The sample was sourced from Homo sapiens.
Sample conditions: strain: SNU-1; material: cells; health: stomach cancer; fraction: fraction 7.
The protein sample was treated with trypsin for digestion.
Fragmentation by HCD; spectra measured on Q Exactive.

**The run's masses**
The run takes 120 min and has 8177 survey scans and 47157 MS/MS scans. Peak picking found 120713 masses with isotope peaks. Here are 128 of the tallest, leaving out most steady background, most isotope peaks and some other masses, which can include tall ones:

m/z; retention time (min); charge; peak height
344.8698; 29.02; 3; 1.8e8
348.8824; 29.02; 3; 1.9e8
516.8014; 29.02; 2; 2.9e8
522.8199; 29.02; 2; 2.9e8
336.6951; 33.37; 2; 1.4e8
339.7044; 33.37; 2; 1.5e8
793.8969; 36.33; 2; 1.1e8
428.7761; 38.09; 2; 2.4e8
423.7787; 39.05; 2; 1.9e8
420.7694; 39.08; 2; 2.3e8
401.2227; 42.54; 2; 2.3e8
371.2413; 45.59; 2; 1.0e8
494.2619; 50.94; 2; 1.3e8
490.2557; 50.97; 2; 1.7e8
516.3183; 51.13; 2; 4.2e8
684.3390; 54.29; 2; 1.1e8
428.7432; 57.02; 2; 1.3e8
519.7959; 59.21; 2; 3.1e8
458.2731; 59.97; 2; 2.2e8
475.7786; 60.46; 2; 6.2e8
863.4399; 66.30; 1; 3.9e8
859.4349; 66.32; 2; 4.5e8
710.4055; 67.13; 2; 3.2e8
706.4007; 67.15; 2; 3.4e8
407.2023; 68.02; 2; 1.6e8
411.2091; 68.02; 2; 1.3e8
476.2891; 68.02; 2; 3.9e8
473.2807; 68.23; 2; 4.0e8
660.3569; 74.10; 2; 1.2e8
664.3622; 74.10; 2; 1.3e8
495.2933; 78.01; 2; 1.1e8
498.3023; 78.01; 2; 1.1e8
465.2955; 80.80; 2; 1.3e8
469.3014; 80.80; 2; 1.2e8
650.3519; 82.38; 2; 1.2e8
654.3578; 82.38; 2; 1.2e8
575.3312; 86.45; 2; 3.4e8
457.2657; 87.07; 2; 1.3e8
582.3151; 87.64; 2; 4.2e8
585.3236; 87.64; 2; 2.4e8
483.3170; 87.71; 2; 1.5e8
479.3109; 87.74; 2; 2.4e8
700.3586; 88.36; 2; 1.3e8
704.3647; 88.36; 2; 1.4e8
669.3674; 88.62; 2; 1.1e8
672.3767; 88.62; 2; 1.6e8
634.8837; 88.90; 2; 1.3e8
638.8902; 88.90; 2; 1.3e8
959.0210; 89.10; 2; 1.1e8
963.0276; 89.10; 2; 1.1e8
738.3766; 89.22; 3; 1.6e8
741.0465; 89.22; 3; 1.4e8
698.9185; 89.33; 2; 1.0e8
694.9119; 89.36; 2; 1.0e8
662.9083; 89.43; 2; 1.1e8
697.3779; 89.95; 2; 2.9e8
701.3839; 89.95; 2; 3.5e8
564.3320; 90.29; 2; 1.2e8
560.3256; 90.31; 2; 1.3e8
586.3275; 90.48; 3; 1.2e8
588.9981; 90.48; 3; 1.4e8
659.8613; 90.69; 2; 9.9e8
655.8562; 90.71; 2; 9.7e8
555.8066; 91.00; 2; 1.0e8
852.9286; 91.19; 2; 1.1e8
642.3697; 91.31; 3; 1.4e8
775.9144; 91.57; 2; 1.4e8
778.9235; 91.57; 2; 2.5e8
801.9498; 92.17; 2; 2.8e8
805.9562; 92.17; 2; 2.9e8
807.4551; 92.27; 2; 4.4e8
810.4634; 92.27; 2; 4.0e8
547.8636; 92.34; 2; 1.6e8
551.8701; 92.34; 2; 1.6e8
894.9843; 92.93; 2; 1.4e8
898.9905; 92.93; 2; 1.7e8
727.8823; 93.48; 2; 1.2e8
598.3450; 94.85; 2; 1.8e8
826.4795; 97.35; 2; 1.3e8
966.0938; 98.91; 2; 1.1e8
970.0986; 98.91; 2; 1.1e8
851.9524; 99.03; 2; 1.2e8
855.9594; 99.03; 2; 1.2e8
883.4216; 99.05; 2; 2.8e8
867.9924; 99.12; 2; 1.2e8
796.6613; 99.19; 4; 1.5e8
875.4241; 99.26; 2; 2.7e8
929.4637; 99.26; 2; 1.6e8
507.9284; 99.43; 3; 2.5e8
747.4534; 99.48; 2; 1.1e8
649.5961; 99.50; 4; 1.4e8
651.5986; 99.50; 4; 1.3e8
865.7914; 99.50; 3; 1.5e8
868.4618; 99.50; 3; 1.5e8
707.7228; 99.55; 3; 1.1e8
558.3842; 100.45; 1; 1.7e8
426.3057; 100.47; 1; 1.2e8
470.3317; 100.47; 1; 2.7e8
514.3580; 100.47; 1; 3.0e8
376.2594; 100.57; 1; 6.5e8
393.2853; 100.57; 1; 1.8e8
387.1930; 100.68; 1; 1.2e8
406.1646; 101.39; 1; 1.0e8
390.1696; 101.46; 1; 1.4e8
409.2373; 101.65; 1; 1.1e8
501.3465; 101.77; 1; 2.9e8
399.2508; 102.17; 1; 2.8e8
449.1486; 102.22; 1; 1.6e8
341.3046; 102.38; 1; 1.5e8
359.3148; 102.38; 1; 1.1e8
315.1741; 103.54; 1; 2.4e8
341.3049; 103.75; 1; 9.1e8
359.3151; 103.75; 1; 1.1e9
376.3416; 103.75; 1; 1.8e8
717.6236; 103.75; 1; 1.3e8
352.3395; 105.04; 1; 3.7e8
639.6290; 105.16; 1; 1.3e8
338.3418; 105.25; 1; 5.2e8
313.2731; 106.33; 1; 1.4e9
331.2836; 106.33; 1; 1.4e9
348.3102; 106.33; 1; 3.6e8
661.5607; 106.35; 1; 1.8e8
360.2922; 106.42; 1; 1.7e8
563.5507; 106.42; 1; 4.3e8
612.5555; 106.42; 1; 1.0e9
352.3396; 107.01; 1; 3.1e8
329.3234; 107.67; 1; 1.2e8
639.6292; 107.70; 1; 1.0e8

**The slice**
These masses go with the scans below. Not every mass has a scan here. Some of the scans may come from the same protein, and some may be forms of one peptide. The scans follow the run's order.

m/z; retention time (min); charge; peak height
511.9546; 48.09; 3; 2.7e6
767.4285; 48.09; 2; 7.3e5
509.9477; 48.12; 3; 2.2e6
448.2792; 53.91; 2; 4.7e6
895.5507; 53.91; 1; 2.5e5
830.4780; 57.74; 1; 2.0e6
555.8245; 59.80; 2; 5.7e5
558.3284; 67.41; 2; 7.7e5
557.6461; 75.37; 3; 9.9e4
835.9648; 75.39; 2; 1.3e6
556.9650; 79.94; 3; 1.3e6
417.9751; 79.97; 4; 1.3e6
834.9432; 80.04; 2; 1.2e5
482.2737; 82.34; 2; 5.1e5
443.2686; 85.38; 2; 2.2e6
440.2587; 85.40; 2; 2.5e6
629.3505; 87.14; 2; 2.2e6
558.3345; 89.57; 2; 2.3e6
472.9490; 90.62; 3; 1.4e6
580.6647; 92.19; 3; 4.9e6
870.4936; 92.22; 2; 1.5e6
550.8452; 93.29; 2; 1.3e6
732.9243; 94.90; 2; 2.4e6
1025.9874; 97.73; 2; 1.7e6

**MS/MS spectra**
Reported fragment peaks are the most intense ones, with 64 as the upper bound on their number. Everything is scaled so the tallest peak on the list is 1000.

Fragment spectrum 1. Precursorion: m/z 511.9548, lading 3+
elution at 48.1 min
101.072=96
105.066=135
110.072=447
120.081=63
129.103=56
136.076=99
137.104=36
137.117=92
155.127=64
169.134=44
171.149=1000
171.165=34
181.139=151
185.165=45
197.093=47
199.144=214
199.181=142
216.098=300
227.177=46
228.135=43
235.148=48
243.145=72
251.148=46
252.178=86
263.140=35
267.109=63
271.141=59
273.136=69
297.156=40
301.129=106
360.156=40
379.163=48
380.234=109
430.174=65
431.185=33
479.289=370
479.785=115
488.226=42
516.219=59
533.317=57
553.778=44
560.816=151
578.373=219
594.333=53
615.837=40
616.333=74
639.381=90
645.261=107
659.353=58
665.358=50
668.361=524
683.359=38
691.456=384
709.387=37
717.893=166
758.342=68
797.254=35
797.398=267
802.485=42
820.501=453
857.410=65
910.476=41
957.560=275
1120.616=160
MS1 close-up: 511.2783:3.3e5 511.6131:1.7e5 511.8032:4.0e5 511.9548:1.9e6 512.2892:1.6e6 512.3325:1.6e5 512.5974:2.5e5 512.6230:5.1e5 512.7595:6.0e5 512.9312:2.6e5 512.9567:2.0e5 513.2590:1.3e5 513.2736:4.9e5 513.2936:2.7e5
Call: VVSQYHELVVQAR[Label:13C(6)] (0.99)
From: MICOS complex subunit MIC60 (IMMT, Q16891)
Peak assignments:
- 171.15: a2
- 668.36: y11 2+
- 820.50: y7
- 110.07: imm H
- 691.46: y6
- 479.29: y8 2+
- 216.10: internal SQ
- 957.56: y8
- 578.37: y5
- 199.14: b2
- 717.89: y12 2+
- 1120.62: y9
- 560.82: y9 2+
- 181.14: y1
- 380.23: y3
- 301.13: internal YH
- 136.08: imm Y
- 101.07: imm Q
- 252.18: y2
- 616.33: y10-NH3 2+
- 273.14: internal YH-CO
- 430.17: internal YHE
- 267.11: internal HE
- 516.22: internal SQYH
- 659.35: y11-H2O 2+
- 379.16: internal SQY
- 235.15: y2-NH3
- 228.14: internal VQ
- 802.49: y7-H2O
- 615.84: y10-H2O 2+
- 709.39: y12-NH3 2+

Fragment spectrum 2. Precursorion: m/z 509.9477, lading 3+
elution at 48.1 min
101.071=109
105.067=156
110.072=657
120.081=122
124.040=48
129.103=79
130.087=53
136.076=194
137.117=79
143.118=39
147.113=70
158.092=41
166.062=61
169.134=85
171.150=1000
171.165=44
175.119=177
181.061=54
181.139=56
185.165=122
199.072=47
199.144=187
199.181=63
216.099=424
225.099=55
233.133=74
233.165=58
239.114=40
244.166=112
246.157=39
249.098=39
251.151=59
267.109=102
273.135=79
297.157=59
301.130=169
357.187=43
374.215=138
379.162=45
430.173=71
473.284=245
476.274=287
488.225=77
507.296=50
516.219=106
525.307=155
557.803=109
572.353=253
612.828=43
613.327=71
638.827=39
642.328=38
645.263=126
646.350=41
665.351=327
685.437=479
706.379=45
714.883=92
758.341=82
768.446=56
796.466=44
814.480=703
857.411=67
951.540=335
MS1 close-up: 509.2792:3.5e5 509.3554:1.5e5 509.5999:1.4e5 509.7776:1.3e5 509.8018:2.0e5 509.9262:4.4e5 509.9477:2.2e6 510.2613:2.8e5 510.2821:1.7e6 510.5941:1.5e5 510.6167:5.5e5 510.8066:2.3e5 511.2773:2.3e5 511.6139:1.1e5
Compared with scan 1, the neutral mass is about 6.02 Da lighter. The peaks in common include that scan's b2. Shifted by that mass: that scan's y1 to 175.12, y2 to 246.16, y3 to 374.22, y5 to 572.35, y6 to 685.44.
Call: VVSQYHELVVQAR (0.99)
From: MICOS complex subunit MIC60 (IMMT, Q16891)
Peak assignments:
- 171.15: a2
- 814.48: y7
- 110.07: imm H
- 685.44: y6
- 216.10: internal SQ
- 951.54: y8
- 665.35: y11 2+
- 476.27: y8 2+
- 572.35: y5
- 473.28: y4
- 136.08: imm Y
- 199.14: b2
- 175.12: y1
- 301.13: internal YH
- 374.22: y3
- 101.07: imm Q
- 557.80: y9 2+
- 516.22: internal SQYH
- 267.11: internal HE
- 714.88: y12 2+
- 273.14: internal YH-CO
- 430.17: internal YHE
- 613.33: y10-NH3 2+
- 379.16: internal SQY
- 796.47: y7-H2O
- 612.83: y10-H2O 2+
- 357.19: y3-NH3
- 158.09: y1-NH3
- 239.11: internal HE-CO
- 249.10: internal HE-H2O
- 246.16: y2

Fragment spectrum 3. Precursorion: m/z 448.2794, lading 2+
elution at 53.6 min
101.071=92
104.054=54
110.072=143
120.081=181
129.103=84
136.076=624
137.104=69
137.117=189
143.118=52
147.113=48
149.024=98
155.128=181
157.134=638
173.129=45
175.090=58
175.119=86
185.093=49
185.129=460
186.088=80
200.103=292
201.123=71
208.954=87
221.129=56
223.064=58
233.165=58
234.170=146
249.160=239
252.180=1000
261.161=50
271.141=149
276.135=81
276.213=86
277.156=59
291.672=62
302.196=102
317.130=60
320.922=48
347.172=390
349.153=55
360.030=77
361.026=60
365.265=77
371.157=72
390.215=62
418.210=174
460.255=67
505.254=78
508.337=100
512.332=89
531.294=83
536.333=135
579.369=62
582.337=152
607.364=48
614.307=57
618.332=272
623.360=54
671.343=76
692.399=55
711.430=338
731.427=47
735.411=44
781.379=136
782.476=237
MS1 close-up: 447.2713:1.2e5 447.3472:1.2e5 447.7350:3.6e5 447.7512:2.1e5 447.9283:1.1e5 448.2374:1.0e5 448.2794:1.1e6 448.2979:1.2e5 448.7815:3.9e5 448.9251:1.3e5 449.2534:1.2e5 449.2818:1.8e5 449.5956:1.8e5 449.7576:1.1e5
Call: LAAQFIPK[Label:13C(6)15N(2)] (0.99)
From: Apoptosis inhibitor 5 (API5, Q9BZZ5)
Peak assignments:
- 252.18: y2
- 157.13: a2
- 185.13: b2
- 347.17: internal AQF
- 711.43: y6
- 137.12: y1-H2O
- 120.08: imm F
- 155.13: y1
- 418.21: internal AAQF
- 271.14: internal AAQ
- 234.17: y2-H2O
- 101.07: imm Q
- 512.33: y4
- 531.29: b5
- 365.27: y3
- 460.26: internal AQFI
- 623.36: y5-NH3

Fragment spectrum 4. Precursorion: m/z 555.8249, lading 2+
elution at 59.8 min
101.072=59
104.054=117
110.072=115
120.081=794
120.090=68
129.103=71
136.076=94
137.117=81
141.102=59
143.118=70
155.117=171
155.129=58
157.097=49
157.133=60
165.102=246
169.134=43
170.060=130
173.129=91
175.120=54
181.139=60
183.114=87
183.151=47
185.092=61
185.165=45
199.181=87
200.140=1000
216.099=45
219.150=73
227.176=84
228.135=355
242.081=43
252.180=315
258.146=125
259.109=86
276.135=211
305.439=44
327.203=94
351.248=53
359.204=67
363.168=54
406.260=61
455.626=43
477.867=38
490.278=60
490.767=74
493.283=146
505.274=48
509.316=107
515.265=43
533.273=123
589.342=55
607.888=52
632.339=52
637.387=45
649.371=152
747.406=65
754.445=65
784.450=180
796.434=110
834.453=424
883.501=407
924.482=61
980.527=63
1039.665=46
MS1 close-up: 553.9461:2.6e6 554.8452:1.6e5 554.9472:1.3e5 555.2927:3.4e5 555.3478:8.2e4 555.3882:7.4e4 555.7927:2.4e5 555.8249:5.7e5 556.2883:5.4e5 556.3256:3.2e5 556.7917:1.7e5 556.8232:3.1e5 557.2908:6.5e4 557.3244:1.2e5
Call: NIVFQSAVPK[Label:13C(6)15N(2)] (0.99)
From: ADP-ribosylation factor-binding protein GGA1 (GGA1, Q9UJY5)
Peak assignments:
- 200.14: a2
- 120.08: imm F
- 883.50: y8
- 228.14: b2
- 252.18: y2
- 276.14: internal FQ
- 784.45: y7
- 258.15: internal SAV
- 509.32: y5
- 327.20: b3
- 137.12: y1-H2O
- 101.07: imm Q
- 155.13: y1
- 363.17: internal FQS
- 351.25: y3
- 637.39: y6
- 216.10: internal QS

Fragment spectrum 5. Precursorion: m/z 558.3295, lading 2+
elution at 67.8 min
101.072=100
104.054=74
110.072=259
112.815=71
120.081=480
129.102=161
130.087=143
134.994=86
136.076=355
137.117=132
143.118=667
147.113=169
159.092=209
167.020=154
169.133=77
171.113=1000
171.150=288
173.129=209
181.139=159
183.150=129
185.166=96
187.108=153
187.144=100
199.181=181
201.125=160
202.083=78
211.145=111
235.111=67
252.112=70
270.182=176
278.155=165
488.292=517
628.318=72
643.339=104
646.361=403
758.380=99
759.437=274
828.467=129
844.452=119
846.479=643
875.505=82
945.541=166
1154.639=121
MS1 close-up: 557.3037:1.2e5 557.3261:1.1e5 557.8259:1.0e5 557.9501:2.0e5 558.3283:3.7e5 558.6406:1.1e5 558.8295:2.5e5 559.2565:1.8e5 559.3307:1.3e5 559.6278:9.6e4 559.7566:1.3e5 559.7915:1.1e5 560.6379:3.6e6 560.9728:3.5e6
Call: VAVSLGTPIMK (0.99)
From: Protein ECT2 (ECT2, Q9H8V3)
Peak assignments:
- 171.11: b2
- 143.12: a2
- 846.48: y8
- 488.29: y4
- 646.36: y6
- 759.44: y7
- 173.13: internal SL-CO
- 270.18: b3
- 147.11: y1
- 945.54: y9
- 278.16: y2
- 129.10: y1-H2O
- 201.13: internal SL
- 187.11: internal VS
- 130.09: y1-NH3
- 828.47: y8-H2O
- 183.15: internal PI-CO
- 211.15: internal PI
- 104.05: imm M

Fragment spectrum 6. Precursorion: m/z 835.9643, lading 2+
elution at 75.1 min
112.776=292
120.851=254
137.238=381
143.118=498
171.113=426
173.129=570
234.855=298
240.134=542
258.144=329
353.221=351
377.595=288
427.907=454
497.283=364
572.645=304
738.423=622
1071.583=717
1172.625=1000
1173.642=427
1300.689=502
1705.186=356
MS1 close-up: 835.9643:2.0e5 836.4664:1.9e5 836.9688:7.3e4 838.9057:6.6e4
Call: AVSIQTGYLIQSTGPK[Label:13C(6)15N(2)] (0.90)
From: START domain-containing protein 10 (STARD10, Q9Y365)
Peak assignments:
- 1172.63: y11
- 1071.58: y10
- 738.42: y7
- 240.13: b3-H2O
- 1300.69: y12
- 143.12: a2
- 171.11: b2
- 497.28: y5
- 353.22: b4-H2O
- 258.14: b3

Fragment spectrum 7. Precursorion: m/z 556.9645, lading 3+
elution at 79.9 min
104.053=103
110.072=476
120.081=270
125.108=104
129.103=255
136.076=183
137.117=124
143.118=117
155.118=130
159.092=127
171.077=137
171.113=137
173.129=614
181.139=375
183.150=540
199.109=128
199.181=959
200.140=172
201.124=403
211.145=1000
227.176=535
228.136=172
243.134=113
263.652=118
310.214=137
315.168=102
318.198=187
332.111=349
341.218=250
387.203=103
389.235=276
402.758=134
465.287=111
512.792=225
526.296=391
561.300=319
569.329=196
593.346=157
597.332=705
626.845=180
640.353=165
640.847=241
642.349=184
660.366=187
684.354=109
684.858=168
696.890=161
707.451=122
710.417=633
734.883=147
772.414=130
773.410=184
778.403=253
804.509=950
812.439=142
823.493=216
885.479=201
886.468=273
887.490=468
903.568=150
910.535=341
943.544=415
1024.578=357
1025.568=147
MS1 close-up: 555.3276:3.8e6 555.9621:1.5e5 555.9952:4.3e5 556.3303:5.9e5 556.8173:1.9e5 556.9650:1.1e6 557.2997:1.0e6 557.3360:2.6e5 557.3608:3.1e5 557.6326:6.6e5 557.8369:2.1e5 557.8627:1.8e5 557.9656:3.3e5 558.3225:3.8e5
Call: LSTDDLNSLIAHAHR[Label:13C(6)] (0.99)
From: MICOS complex subunit MIC60 (IMMT, Q16891)
Peak assignments:
- 597.33: y5
- 710.42: y6
- 173.13: a2
- 110.07: imm H
- 201.12: b2
- 526.30: y4
- 181.14: y1
- 1024.58: y9
- 332.11: internal TDD
- 910.54: y8
- 389.24: y3
- 778.40: y14 2+
- 512.79: y9 2+
- 823.49: y7
- 569.33: y10 2+
- 318.20: y2
- 626.85: y11 2+
- 684.86: y12 2+ isotope
- 734.88: y13 2+
- 263.65: y4 2+
- 684.35: y12 2+
- 315.17: internal LNS

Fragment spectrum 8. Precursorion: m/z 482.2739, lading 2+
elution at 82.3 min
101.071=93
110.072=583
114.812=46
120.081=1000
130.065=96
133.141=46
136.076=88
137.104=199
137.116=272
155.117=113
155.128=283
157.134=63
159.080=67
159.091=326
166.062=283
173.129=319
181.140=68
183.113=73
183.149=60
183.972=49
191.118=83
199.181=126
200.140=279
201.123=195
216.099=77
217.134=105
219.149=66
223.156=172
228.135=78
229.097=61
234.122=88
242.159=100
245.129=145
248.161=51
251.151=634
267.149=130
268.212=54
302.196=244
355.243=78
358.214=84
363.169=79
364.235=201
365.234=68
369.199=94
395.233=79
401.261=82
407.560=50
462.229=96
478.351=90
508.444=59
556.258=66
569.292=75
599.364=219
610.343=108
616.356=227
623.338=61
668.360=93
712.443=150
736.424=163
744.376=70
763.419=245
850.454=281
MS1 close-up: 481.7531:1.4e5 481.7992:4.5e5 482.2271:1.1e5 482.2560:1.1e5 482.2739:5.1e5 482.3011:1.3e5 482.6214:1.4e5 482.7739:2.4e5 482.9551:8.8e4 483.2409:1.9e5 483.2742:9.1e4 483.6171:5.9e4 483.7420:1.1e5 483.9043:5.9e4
Call: LSFSQVFK[Label:13C(6)15N(2)] (0.99)
From: Anaphase-promoting complex subunit 5 (ANAPC5, Q9UJX4)
Peak assignments:
- 120.08: imm F
- 173.13: a2
- 155.13: y1
- 850.45: y7
- 137.12: y1-H2O
- 763.42: y6
- 302.20: y2
- 616.36: y5
- 201.12: b2
- 101.07: imm Q
- 401.26: y3
- 363.17: internal FSQ
- 183.11: b2-H2O

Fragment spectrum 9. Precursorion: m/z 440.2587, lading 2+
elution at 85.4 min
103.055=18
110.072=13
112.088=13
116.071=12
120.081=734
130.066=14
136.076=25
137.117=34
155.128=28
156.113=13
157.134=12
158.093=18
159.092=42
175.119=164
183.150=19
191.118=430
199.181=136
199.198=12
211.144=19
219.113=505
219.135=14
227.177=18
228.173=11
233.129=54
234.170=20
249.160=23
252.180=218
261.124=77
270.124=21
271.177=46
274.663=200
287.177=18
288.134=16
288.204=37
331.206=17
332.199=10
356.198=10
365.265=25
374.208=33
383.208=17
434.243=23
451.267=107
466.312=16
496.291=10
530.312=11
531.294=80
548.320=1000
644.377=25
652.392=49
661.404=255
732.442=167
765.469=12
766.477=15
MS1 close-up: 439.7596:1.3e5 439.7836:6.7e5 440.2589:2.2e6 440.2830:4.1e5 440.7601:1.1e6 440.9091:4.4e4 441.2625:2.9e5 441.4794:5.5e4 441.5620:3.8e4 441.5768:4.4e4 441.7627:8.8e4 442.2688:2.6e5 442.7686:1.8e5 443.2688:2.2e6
Call: FALPYIR (0.99)
From: Uroporphyrinogen decarboxylase (UROD, P06132)
Peak assignments:
- 548.32: y4
- 120.08: imm F
- 219.11: b2
- 191.12: a2
- 661.40: y5
- 274.66: y4 2+
- 732.44: y6
- 175.12: y1
- 451.27: y3
- 531.29: y4-NH3
- 261.12: internal PY
- 233.13: internal PY-CO
- 271.18: y2-NH3
- 288.20: y2
- 374.21: internal LPY
- 136.08: imm Y
- 644.38: y5-NH3
- 434.24: y3-NH3
- 211.14: internal LP
- 183.15: internal LP-CO
- 158.09: y1-NH3
- 331.21: y5 2+
- 112.09: imm R-NH3
- 530.31: y4-H2O
- 332.20: b3

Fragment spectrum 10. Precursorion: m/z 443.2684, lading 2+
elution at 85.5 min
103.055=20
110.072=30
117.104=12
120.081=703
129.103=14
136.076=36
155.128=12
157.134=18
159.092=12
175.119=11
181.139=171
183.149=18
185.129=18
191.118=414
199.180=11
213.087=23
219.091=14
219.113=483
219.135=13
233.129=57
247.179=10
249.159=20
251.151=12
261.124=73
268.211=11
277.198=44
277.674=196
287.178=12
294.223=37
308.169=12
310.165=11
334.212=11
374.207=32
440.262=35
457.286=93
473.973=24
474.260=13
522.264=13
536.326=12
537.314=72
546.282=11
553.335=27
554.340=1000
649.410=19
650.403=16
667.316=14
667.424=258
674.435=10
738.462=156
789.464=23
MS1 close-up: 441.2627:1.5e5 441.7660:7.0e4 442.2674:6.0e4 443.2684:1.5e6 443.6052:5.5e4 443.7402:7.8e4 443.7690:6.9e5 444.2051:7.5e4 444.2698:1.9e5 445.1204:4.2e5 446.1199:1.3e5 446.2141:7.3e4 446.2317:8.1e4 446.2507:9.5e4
Compared with scan 9, this peptide measures about 6.02 Da heavier. Shared peaks include scan 9's b2. Moved by the same mass, divided by the ion's charge: that scan's y1 to 181.14, y2 to 294.22, y3 to 457.29, y4 to 554.34, y4 2+ to 277.67.
Call: FALPYIR[Label:13C(6)] (0.99)
From: Uroporphyrinogen decarboxylase (UROD, P06132)
Peak assignments:
- 554.34: y4
- 120.08: imm F
- 219.11: b2
- 191.12: a2
- 667.42: y5
- 277.67: y4 2+
- 181.14: y1
- 738.46: y6
- 457.29: y3
- 261.12: internal PY
- 537.31: y4-NH3
- 233.13: internal PY-CO
- 277.20: y2-NH3
- 294.22: y2
- 136.08: imm Y
- 440.26: y3-NH3
- 374.21: internal LPY
- 157.13: internal AL-CO
- 185.13: internal AL
- 650.40: y5-NH3
- 536.33: y4-H2O
- 334.21: y5 2+

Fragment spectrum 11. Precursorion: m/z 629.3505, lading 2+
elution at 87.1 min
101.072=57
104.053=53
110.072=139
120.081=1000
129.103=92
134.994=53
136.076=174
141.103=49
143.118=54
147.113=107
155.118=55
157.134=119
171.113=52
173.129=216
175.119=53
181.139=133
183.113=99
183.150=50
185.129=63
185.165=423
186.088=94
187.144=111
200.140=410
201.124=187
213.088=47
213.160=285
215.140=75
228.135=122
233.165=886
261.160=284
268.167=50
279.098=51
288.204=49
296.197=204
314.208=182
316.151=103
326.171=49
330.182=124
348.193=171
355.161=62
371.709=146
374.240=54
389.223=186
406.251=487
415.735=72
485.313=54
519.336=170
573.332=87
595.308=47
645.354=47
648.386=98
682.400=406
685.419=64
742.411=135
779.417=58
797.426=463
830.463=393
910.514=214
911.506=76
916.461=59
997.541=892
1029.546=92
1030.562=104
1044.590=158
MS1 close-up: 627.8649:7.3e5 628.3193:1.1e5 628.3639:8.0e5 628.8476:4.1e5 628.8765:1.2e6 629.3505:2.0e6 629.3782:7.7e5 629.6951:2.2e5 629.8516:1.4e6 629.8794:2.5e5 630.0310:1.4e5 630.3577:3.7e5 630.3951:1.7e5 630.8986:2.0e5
Call: FLSLDYIPQR[Label:13C(6)] (0.99)
From: Caspase-8 (CASP8, Q14790)
Peak assignments:
- 120.08: imm F
- 997.54: y8
- 233.17: a2
- 406.25: y3
- 797.43: y6
- 682.40: y5
- 261.16: b2
- 173.13: internal LS-CO
- 910.51: y7
- 296.20: internal LSL-H2O
- 201.12: internal LS
- 389.22: y3-NH3
- 314.21: internal LSL
- 136.08: imm Y
- 348.19: b3
- 519.34: y4
- 181.14: y1
- 330.18: b3-H2O
- 316.15: internal SLD
- 183.11: internal LS-H2O
- 779.42: y6-H2O
- 101.07: imm Q
- 279.10: internal DY

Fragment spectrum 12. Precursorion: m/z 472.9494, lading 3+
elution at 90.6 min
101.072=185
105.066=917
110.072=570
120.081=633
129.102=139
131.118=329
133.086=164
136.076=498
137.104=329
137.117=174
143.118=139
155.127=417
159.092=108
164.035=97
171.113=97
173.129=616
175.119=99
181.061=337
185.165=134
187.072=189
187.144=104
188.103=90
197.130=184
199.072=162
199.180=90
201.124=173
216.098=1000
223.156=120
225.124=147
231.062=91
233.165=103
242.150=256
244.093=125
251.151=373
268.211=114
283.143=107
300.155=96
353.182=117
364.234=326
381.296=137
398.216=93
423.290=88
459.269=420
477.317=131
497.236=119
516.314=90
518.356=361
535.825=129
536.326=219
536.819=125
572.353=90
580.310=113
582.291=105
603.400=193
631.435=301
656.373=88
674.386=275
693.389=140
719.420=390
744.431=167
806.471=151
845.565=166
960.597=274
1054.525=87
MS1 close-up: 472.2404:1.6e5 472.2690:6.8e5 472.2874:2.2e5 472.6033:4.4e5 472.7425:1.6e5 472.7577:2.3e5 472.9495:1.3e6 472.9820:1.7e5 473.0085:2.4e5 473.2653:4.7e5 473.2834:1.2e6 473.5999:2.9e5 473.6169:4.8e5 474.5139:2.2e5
Call: SQLQDTLIHLIK[Label:13C(6)15N(2)] (0.99)
From: mRNA-decapping enzyme 1A (DCP1A, Q9NPI6)
Peak assignments:
- 216.10: b2
- 110.07: imm H
- 155.13: y1
- 518.36: y4
- 364.23: internal LIH
- 631.44: y5
- 960.60: y8
- 101.07: imm Q
- 137.12: y1-H2O
- 845.57: y7
- 199.07: b2-NH3
- 381.30: y3
- 477.32: internal LIHL
- 535.83: y9-H2O 2+
- 268.21: y2
- 188.10: a2
- 423.29: y7 2+

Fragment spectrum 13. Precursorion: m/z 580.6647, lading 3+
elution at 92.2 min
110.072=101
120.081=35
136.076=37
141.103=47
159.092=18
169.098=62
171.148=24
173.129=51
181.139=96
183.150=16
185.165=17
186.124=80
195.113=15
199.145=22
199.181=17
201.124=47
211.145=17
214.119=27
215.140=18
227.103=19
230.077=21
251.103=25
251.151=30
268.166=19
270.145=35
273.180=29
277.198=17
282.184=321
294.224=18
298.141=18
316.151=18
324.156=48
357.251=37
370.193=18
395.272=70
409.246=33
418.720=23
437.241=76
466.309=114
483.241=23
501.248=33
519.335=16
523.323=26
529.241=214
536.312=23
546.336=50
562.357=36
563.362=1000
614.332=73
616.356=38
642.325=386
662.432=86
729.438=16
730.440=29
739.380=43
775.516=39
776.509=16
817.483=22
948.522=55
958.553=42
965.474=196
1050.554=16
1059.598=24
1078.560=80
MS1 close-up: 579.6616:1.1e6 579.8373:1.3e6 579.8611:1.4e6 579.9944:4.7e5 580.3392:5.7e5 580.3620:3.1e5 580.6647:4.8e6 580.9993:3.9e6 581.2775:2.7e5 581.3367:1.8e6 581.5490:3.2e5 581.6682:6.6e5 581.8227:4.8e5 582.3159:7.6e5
Call: DYLHLPPEIVPATLR[Label:13C(6)] (0.99)
From: Small ribosomal subunit protein eS10 (RPS10, P46783)
Peak assignments:
- 563.36: y5
- 642.33: b5
- 282.18: y5 2+
- 529.24: b4
- 965.47: b8
- 466.31: y4
- 110.07: imm H
- 181.14: y1
- 662.43: y6
- 1078.56: b9
- 437.24: internal LPPE
- 614.33: a5
- 395.27: y3
- 169.10: internal PA
- 546.34: y5-NH3
- 324.16: internal PPE
- 141.10: internal PA-CO
- 739.38: b6
- 775.52: y7
- 136.08: imm Y
- 270.15: internal PAT
- 501.25: a4
- 251.15: internal LH
- 273.18: y5-H2O 2+
- 251.10: a2
- 536.31: internal PPEIV
- 483.24: b8 2+
- 418.72: b7 2+
- 268.17: internal VPA
- 227.10: internal PE
- 215.14: internal TL
- 294.22: y2
- 370.19: b6 2+
- 211.15: internal LP
- 277.20: y2-NH3
- 183.15: internal LP-CO
- 195.11: internal PP

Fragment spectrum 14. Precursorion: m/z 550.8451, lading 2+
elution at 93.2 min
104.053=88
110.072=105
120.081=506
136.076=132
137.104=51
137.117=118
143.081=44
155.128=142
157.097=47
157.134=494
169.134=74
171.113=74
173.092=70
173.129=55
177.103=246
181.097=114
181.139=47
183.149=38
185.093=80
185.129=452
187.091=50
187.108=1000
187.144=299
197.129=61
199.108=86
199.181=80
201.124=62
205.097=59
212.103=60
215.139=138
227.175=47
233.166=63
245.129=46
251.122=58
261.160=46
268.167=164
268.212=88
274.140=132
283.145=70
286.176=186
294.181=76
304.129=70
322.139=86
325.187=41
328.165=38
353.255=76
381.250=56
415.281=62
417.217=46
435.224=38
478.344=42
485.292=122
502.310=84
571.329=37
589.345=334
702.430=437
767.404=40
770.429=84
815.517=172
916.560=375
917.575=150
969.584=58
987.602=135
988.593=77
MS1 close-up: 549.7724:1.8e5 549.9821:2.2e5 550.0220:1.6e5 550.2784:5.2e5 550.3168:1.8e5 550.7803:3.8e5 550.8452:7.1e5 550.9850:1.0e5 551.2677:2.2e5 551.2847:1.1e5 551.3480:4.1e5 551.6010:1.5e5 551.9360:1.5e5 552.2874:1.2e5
Call: IATLISSFLK[Label:13C(6)15N(2)] (0.99)
From: Phosphoacetylglucosamine mutase (PGM3, O95394)
Peak assignments:
- 120.08: imm F
- 157.13: a2
- 185.13: b2
- 702.43: y6
- 916.56: y8
- 589.35: y5
- 187.14: internal TL-CO
- 286.18: b3
- 815.52: y7
- 268.17: b3-H2O
- 155.13: y1
- 215.14: internal TL
- 987.60: y9
- 485.29: y4-NH3
- 137.12: y1-H2O
- 268.21: y2
- 322.14: internal SSF
- 502.31: y4
- 199.18: internal LI-CO
- 304.13: internal SSF-H2O
- 173.09: internal AT
- 233.17: internal FL-CO
- 201.12: internal IS
- 415.28: y3
- 197.13: internal TL-H2O
- 969.58: y9-H2O
- 381.25: b4-H2O
- 173.13: internal IS-CO
- 227.18: internal LI
- 261.16: internal FL
- 435.22: internal ISSF
- 571.33: y5-H2O

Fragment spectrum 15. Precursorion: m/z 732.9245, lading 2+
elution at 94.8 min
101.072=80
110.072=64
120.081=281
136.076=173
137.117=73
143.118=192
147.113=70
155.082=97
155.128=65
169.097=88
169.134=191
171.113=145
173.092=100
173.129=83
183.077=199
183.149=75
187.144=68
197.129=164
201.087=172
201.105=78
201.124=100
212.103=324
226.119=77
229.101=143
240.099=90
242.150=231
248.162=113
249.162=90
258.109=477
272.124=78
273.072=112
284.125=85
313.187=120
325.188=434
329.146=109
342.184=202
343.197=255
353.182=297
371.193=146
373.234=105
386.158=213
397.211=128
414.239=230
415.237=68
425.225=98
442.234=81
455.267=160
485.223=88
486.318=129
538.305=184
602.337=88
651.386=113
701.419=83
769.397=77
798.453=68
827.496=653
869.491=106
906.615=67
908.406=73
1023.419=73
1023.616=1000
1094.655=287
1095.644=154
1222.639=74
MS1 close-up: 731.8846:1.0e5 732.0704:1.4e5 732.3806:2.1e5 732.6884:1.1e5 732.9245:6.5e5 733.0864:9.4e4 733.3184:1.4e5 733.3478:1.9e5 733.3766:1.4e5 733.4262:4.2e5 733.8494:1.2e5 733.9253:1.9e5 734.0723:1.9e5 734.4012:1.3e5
Call: EAGLAPVPMIIFAK[Label:13C(6)15N(2)] (0.99)
From: Uroporphyrinogen decarboxylase (UROD, P06132)
Peak assignments:
- 1023.62: y9
- 827.50: y7
- 258.11: b3
- 353.18: b4-H2O
- 1094.66: y10
- 120.08: imm F
- 343.20: a4
- 242.15: internal AGL
- 342.18: internal PMI
- 183.08: b2-H2O
- 143.12: internal GL-CO
- 169.13: internal PV-CO
- 538.31: internal PVPMI
- 201.09: b2
- 197.13: internal PV
- 455.27: y8-NH3 2+
- 371.19: b4
- 171.11: internal GL
- 229.10: internal PM
- 486.32: y4
- 313.19: internal AGLA
- 373.23: y3
- 173.09: a2
- 425.23: internal PVPM
- 240.10: b3-H2O
- 602.34: internal PMIIF
- 169.10: internal AP
- 442.23: b5
- 201.11: internal PM-CO
- 137.12: y1-H2O
- 155.13: y1

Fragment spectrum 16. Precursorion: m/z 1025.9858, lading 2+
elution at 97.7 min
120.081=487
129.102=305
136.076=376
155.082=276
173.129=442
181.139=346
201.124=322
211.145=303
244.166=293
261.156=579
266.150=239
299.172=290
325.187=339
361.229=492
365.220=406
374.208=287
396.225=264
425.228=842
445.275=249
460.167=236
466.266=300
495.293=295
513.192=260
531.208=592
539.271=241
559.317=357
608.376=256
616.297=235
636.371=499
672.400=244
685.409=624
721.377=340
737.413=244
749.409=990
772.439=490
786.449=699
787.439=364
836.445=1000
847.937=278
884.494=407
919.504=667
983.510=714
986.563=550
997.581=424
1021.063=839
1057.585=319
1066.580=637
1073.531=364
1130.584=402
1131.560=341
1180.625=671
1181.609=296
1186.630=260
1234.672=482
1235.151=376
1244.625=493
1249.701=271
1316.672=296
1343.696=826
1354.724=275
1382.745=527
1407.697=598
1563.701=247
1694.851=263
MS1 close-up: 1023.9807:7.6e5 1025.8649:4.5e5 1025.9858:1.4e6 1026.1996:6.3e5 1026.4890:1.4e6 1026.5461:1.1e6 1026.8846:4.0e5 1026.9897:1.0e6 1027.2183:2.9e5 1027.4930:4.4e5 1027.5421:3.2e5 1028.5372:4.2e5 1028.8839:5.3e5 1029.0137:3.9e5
Call: ATENDIYNFFSPLNPM[Oxidation]R[Label:13C(6)] (0.99)
From: Heterogeneous nuclear ribonucleoprotein H2 (HNRNPH2, P55795)
Peak assignments:
- 836.45: y7
- 749.41: y6
- 425.23: y3
- 1343.70: y11-CH4SO
- 983.51: y8
- 1180.63: y10-CH4SO
- 1066.58: y9-CH4SO
- 685.41: y6-CH4SO
- 1407.70: y11
- 531.21: b5
- 1244.63: y10
- 361.23: y3-CH4SO
- 772.44: y7-CH4SO
- 120.08: imm F
- 1130.58: y9
- 136.08: imm Y
- 181.14: y1
- 325.19: internal PLN
- 155.08: b2-H2O
- 513.19: b5-H2O
- 539.27: y4
- 460.17: internal TEND

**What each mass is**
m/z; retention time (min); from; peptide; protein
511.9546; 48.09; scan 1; VVSQYHELVVQAR[Label:13C(6)]; IMMT
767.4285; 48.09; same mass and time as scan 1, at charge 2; VVSQYHELVVQAR[Label:13C(6)]; IMMT
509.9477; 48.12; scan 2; VVSQYHELVVQAR; IMMT
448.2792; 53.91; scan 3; LAAQFIPK[Label:13C(6)15N(2)]; API5
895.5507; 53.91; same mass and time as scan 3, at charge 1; LAAQFIPK[Label:13C(6)15N(2)]; API5
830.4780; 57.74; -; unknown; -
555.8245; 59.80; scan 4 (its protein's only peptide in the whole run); NIVFQSAVPK[Label:13C(6)15N(2)]; GGA1 (rests on one peptide)
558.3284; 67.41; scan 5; VAVSLGTPIMK; ECT2
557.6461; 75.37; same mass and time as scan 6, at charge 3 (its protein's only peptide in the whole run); AVSIQTGYLIQSTGPK[Label:13C(6)15N(2)]; STARD10 (rests on one peptide)
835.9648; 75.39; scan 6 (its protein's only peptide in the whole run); AVSIQTGYLIQSTGPK[Label:13C(6)15N(2)]; STARD10 (rests on one peptide)
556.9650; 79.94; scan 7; LSTDDLNSLIAHAHR[Label:13C(6)]; IMMT
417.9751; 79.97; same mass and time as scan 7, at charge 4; LSTDDLNSLIAHAHR[Label:13C(6)]; IMMT
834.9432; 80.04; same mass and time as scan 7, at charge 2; LSTDDLNSLIAHAHR[Label:13C(6)]; IMMT
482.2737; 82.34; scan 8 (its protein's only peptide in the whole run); LSFSQVFK[Label:13C(6)15N(2)]; ANAPC5 (rests on one peptide)
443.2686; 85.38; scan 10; FALPYIR[Label:13C(6)]; UROD
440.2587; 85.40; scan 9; FALPYIR; UROD
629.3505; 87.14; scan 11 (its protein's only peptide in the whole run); FLSLDYIPQR[Label:13C(6)]; CASP8 (rests on one peptide)
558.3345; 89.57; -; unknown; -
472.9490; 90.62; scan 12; SQLQDTLIHLIK[Label:13C(6)15N(2)]; DCP1A
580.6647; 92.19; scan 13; DYLHLPPEIVPATLR[Label:13C(6)]; RPS10
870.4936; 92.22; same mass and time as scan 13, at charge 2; DYLHLPPEIVPATLR[Label:13C(6)]; RPS10
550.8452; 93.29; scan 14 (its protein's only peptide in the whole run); IATLISSFLK[Label:13C(6)15N(2)]; PGM3 (rests on one peptide)
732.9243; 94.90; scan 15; EAGLAPVPMIIFAK[Label:13C(6)15N(2)]; UROD
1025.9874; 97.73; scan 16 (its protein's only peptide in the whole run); ATENDIYNFFSPLNPM[Oxidation]R[Label:13C(6)]; HNRNPH2 (rests on one peptide)

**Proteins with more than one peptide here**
- Scans 1, 2 and 7: 2 peptides of MICOS complex subunit MIC60 (IMMT, Q16891). These scans cover residues 354-366 and 396-410 of its 758 residues.
- Scans 9, 10 and 15: 2 peptides of Uroporphyrinogen decarboxylase (UROD, P06132). These scans cover residues 232-238 and 250-263 of its 367 residues.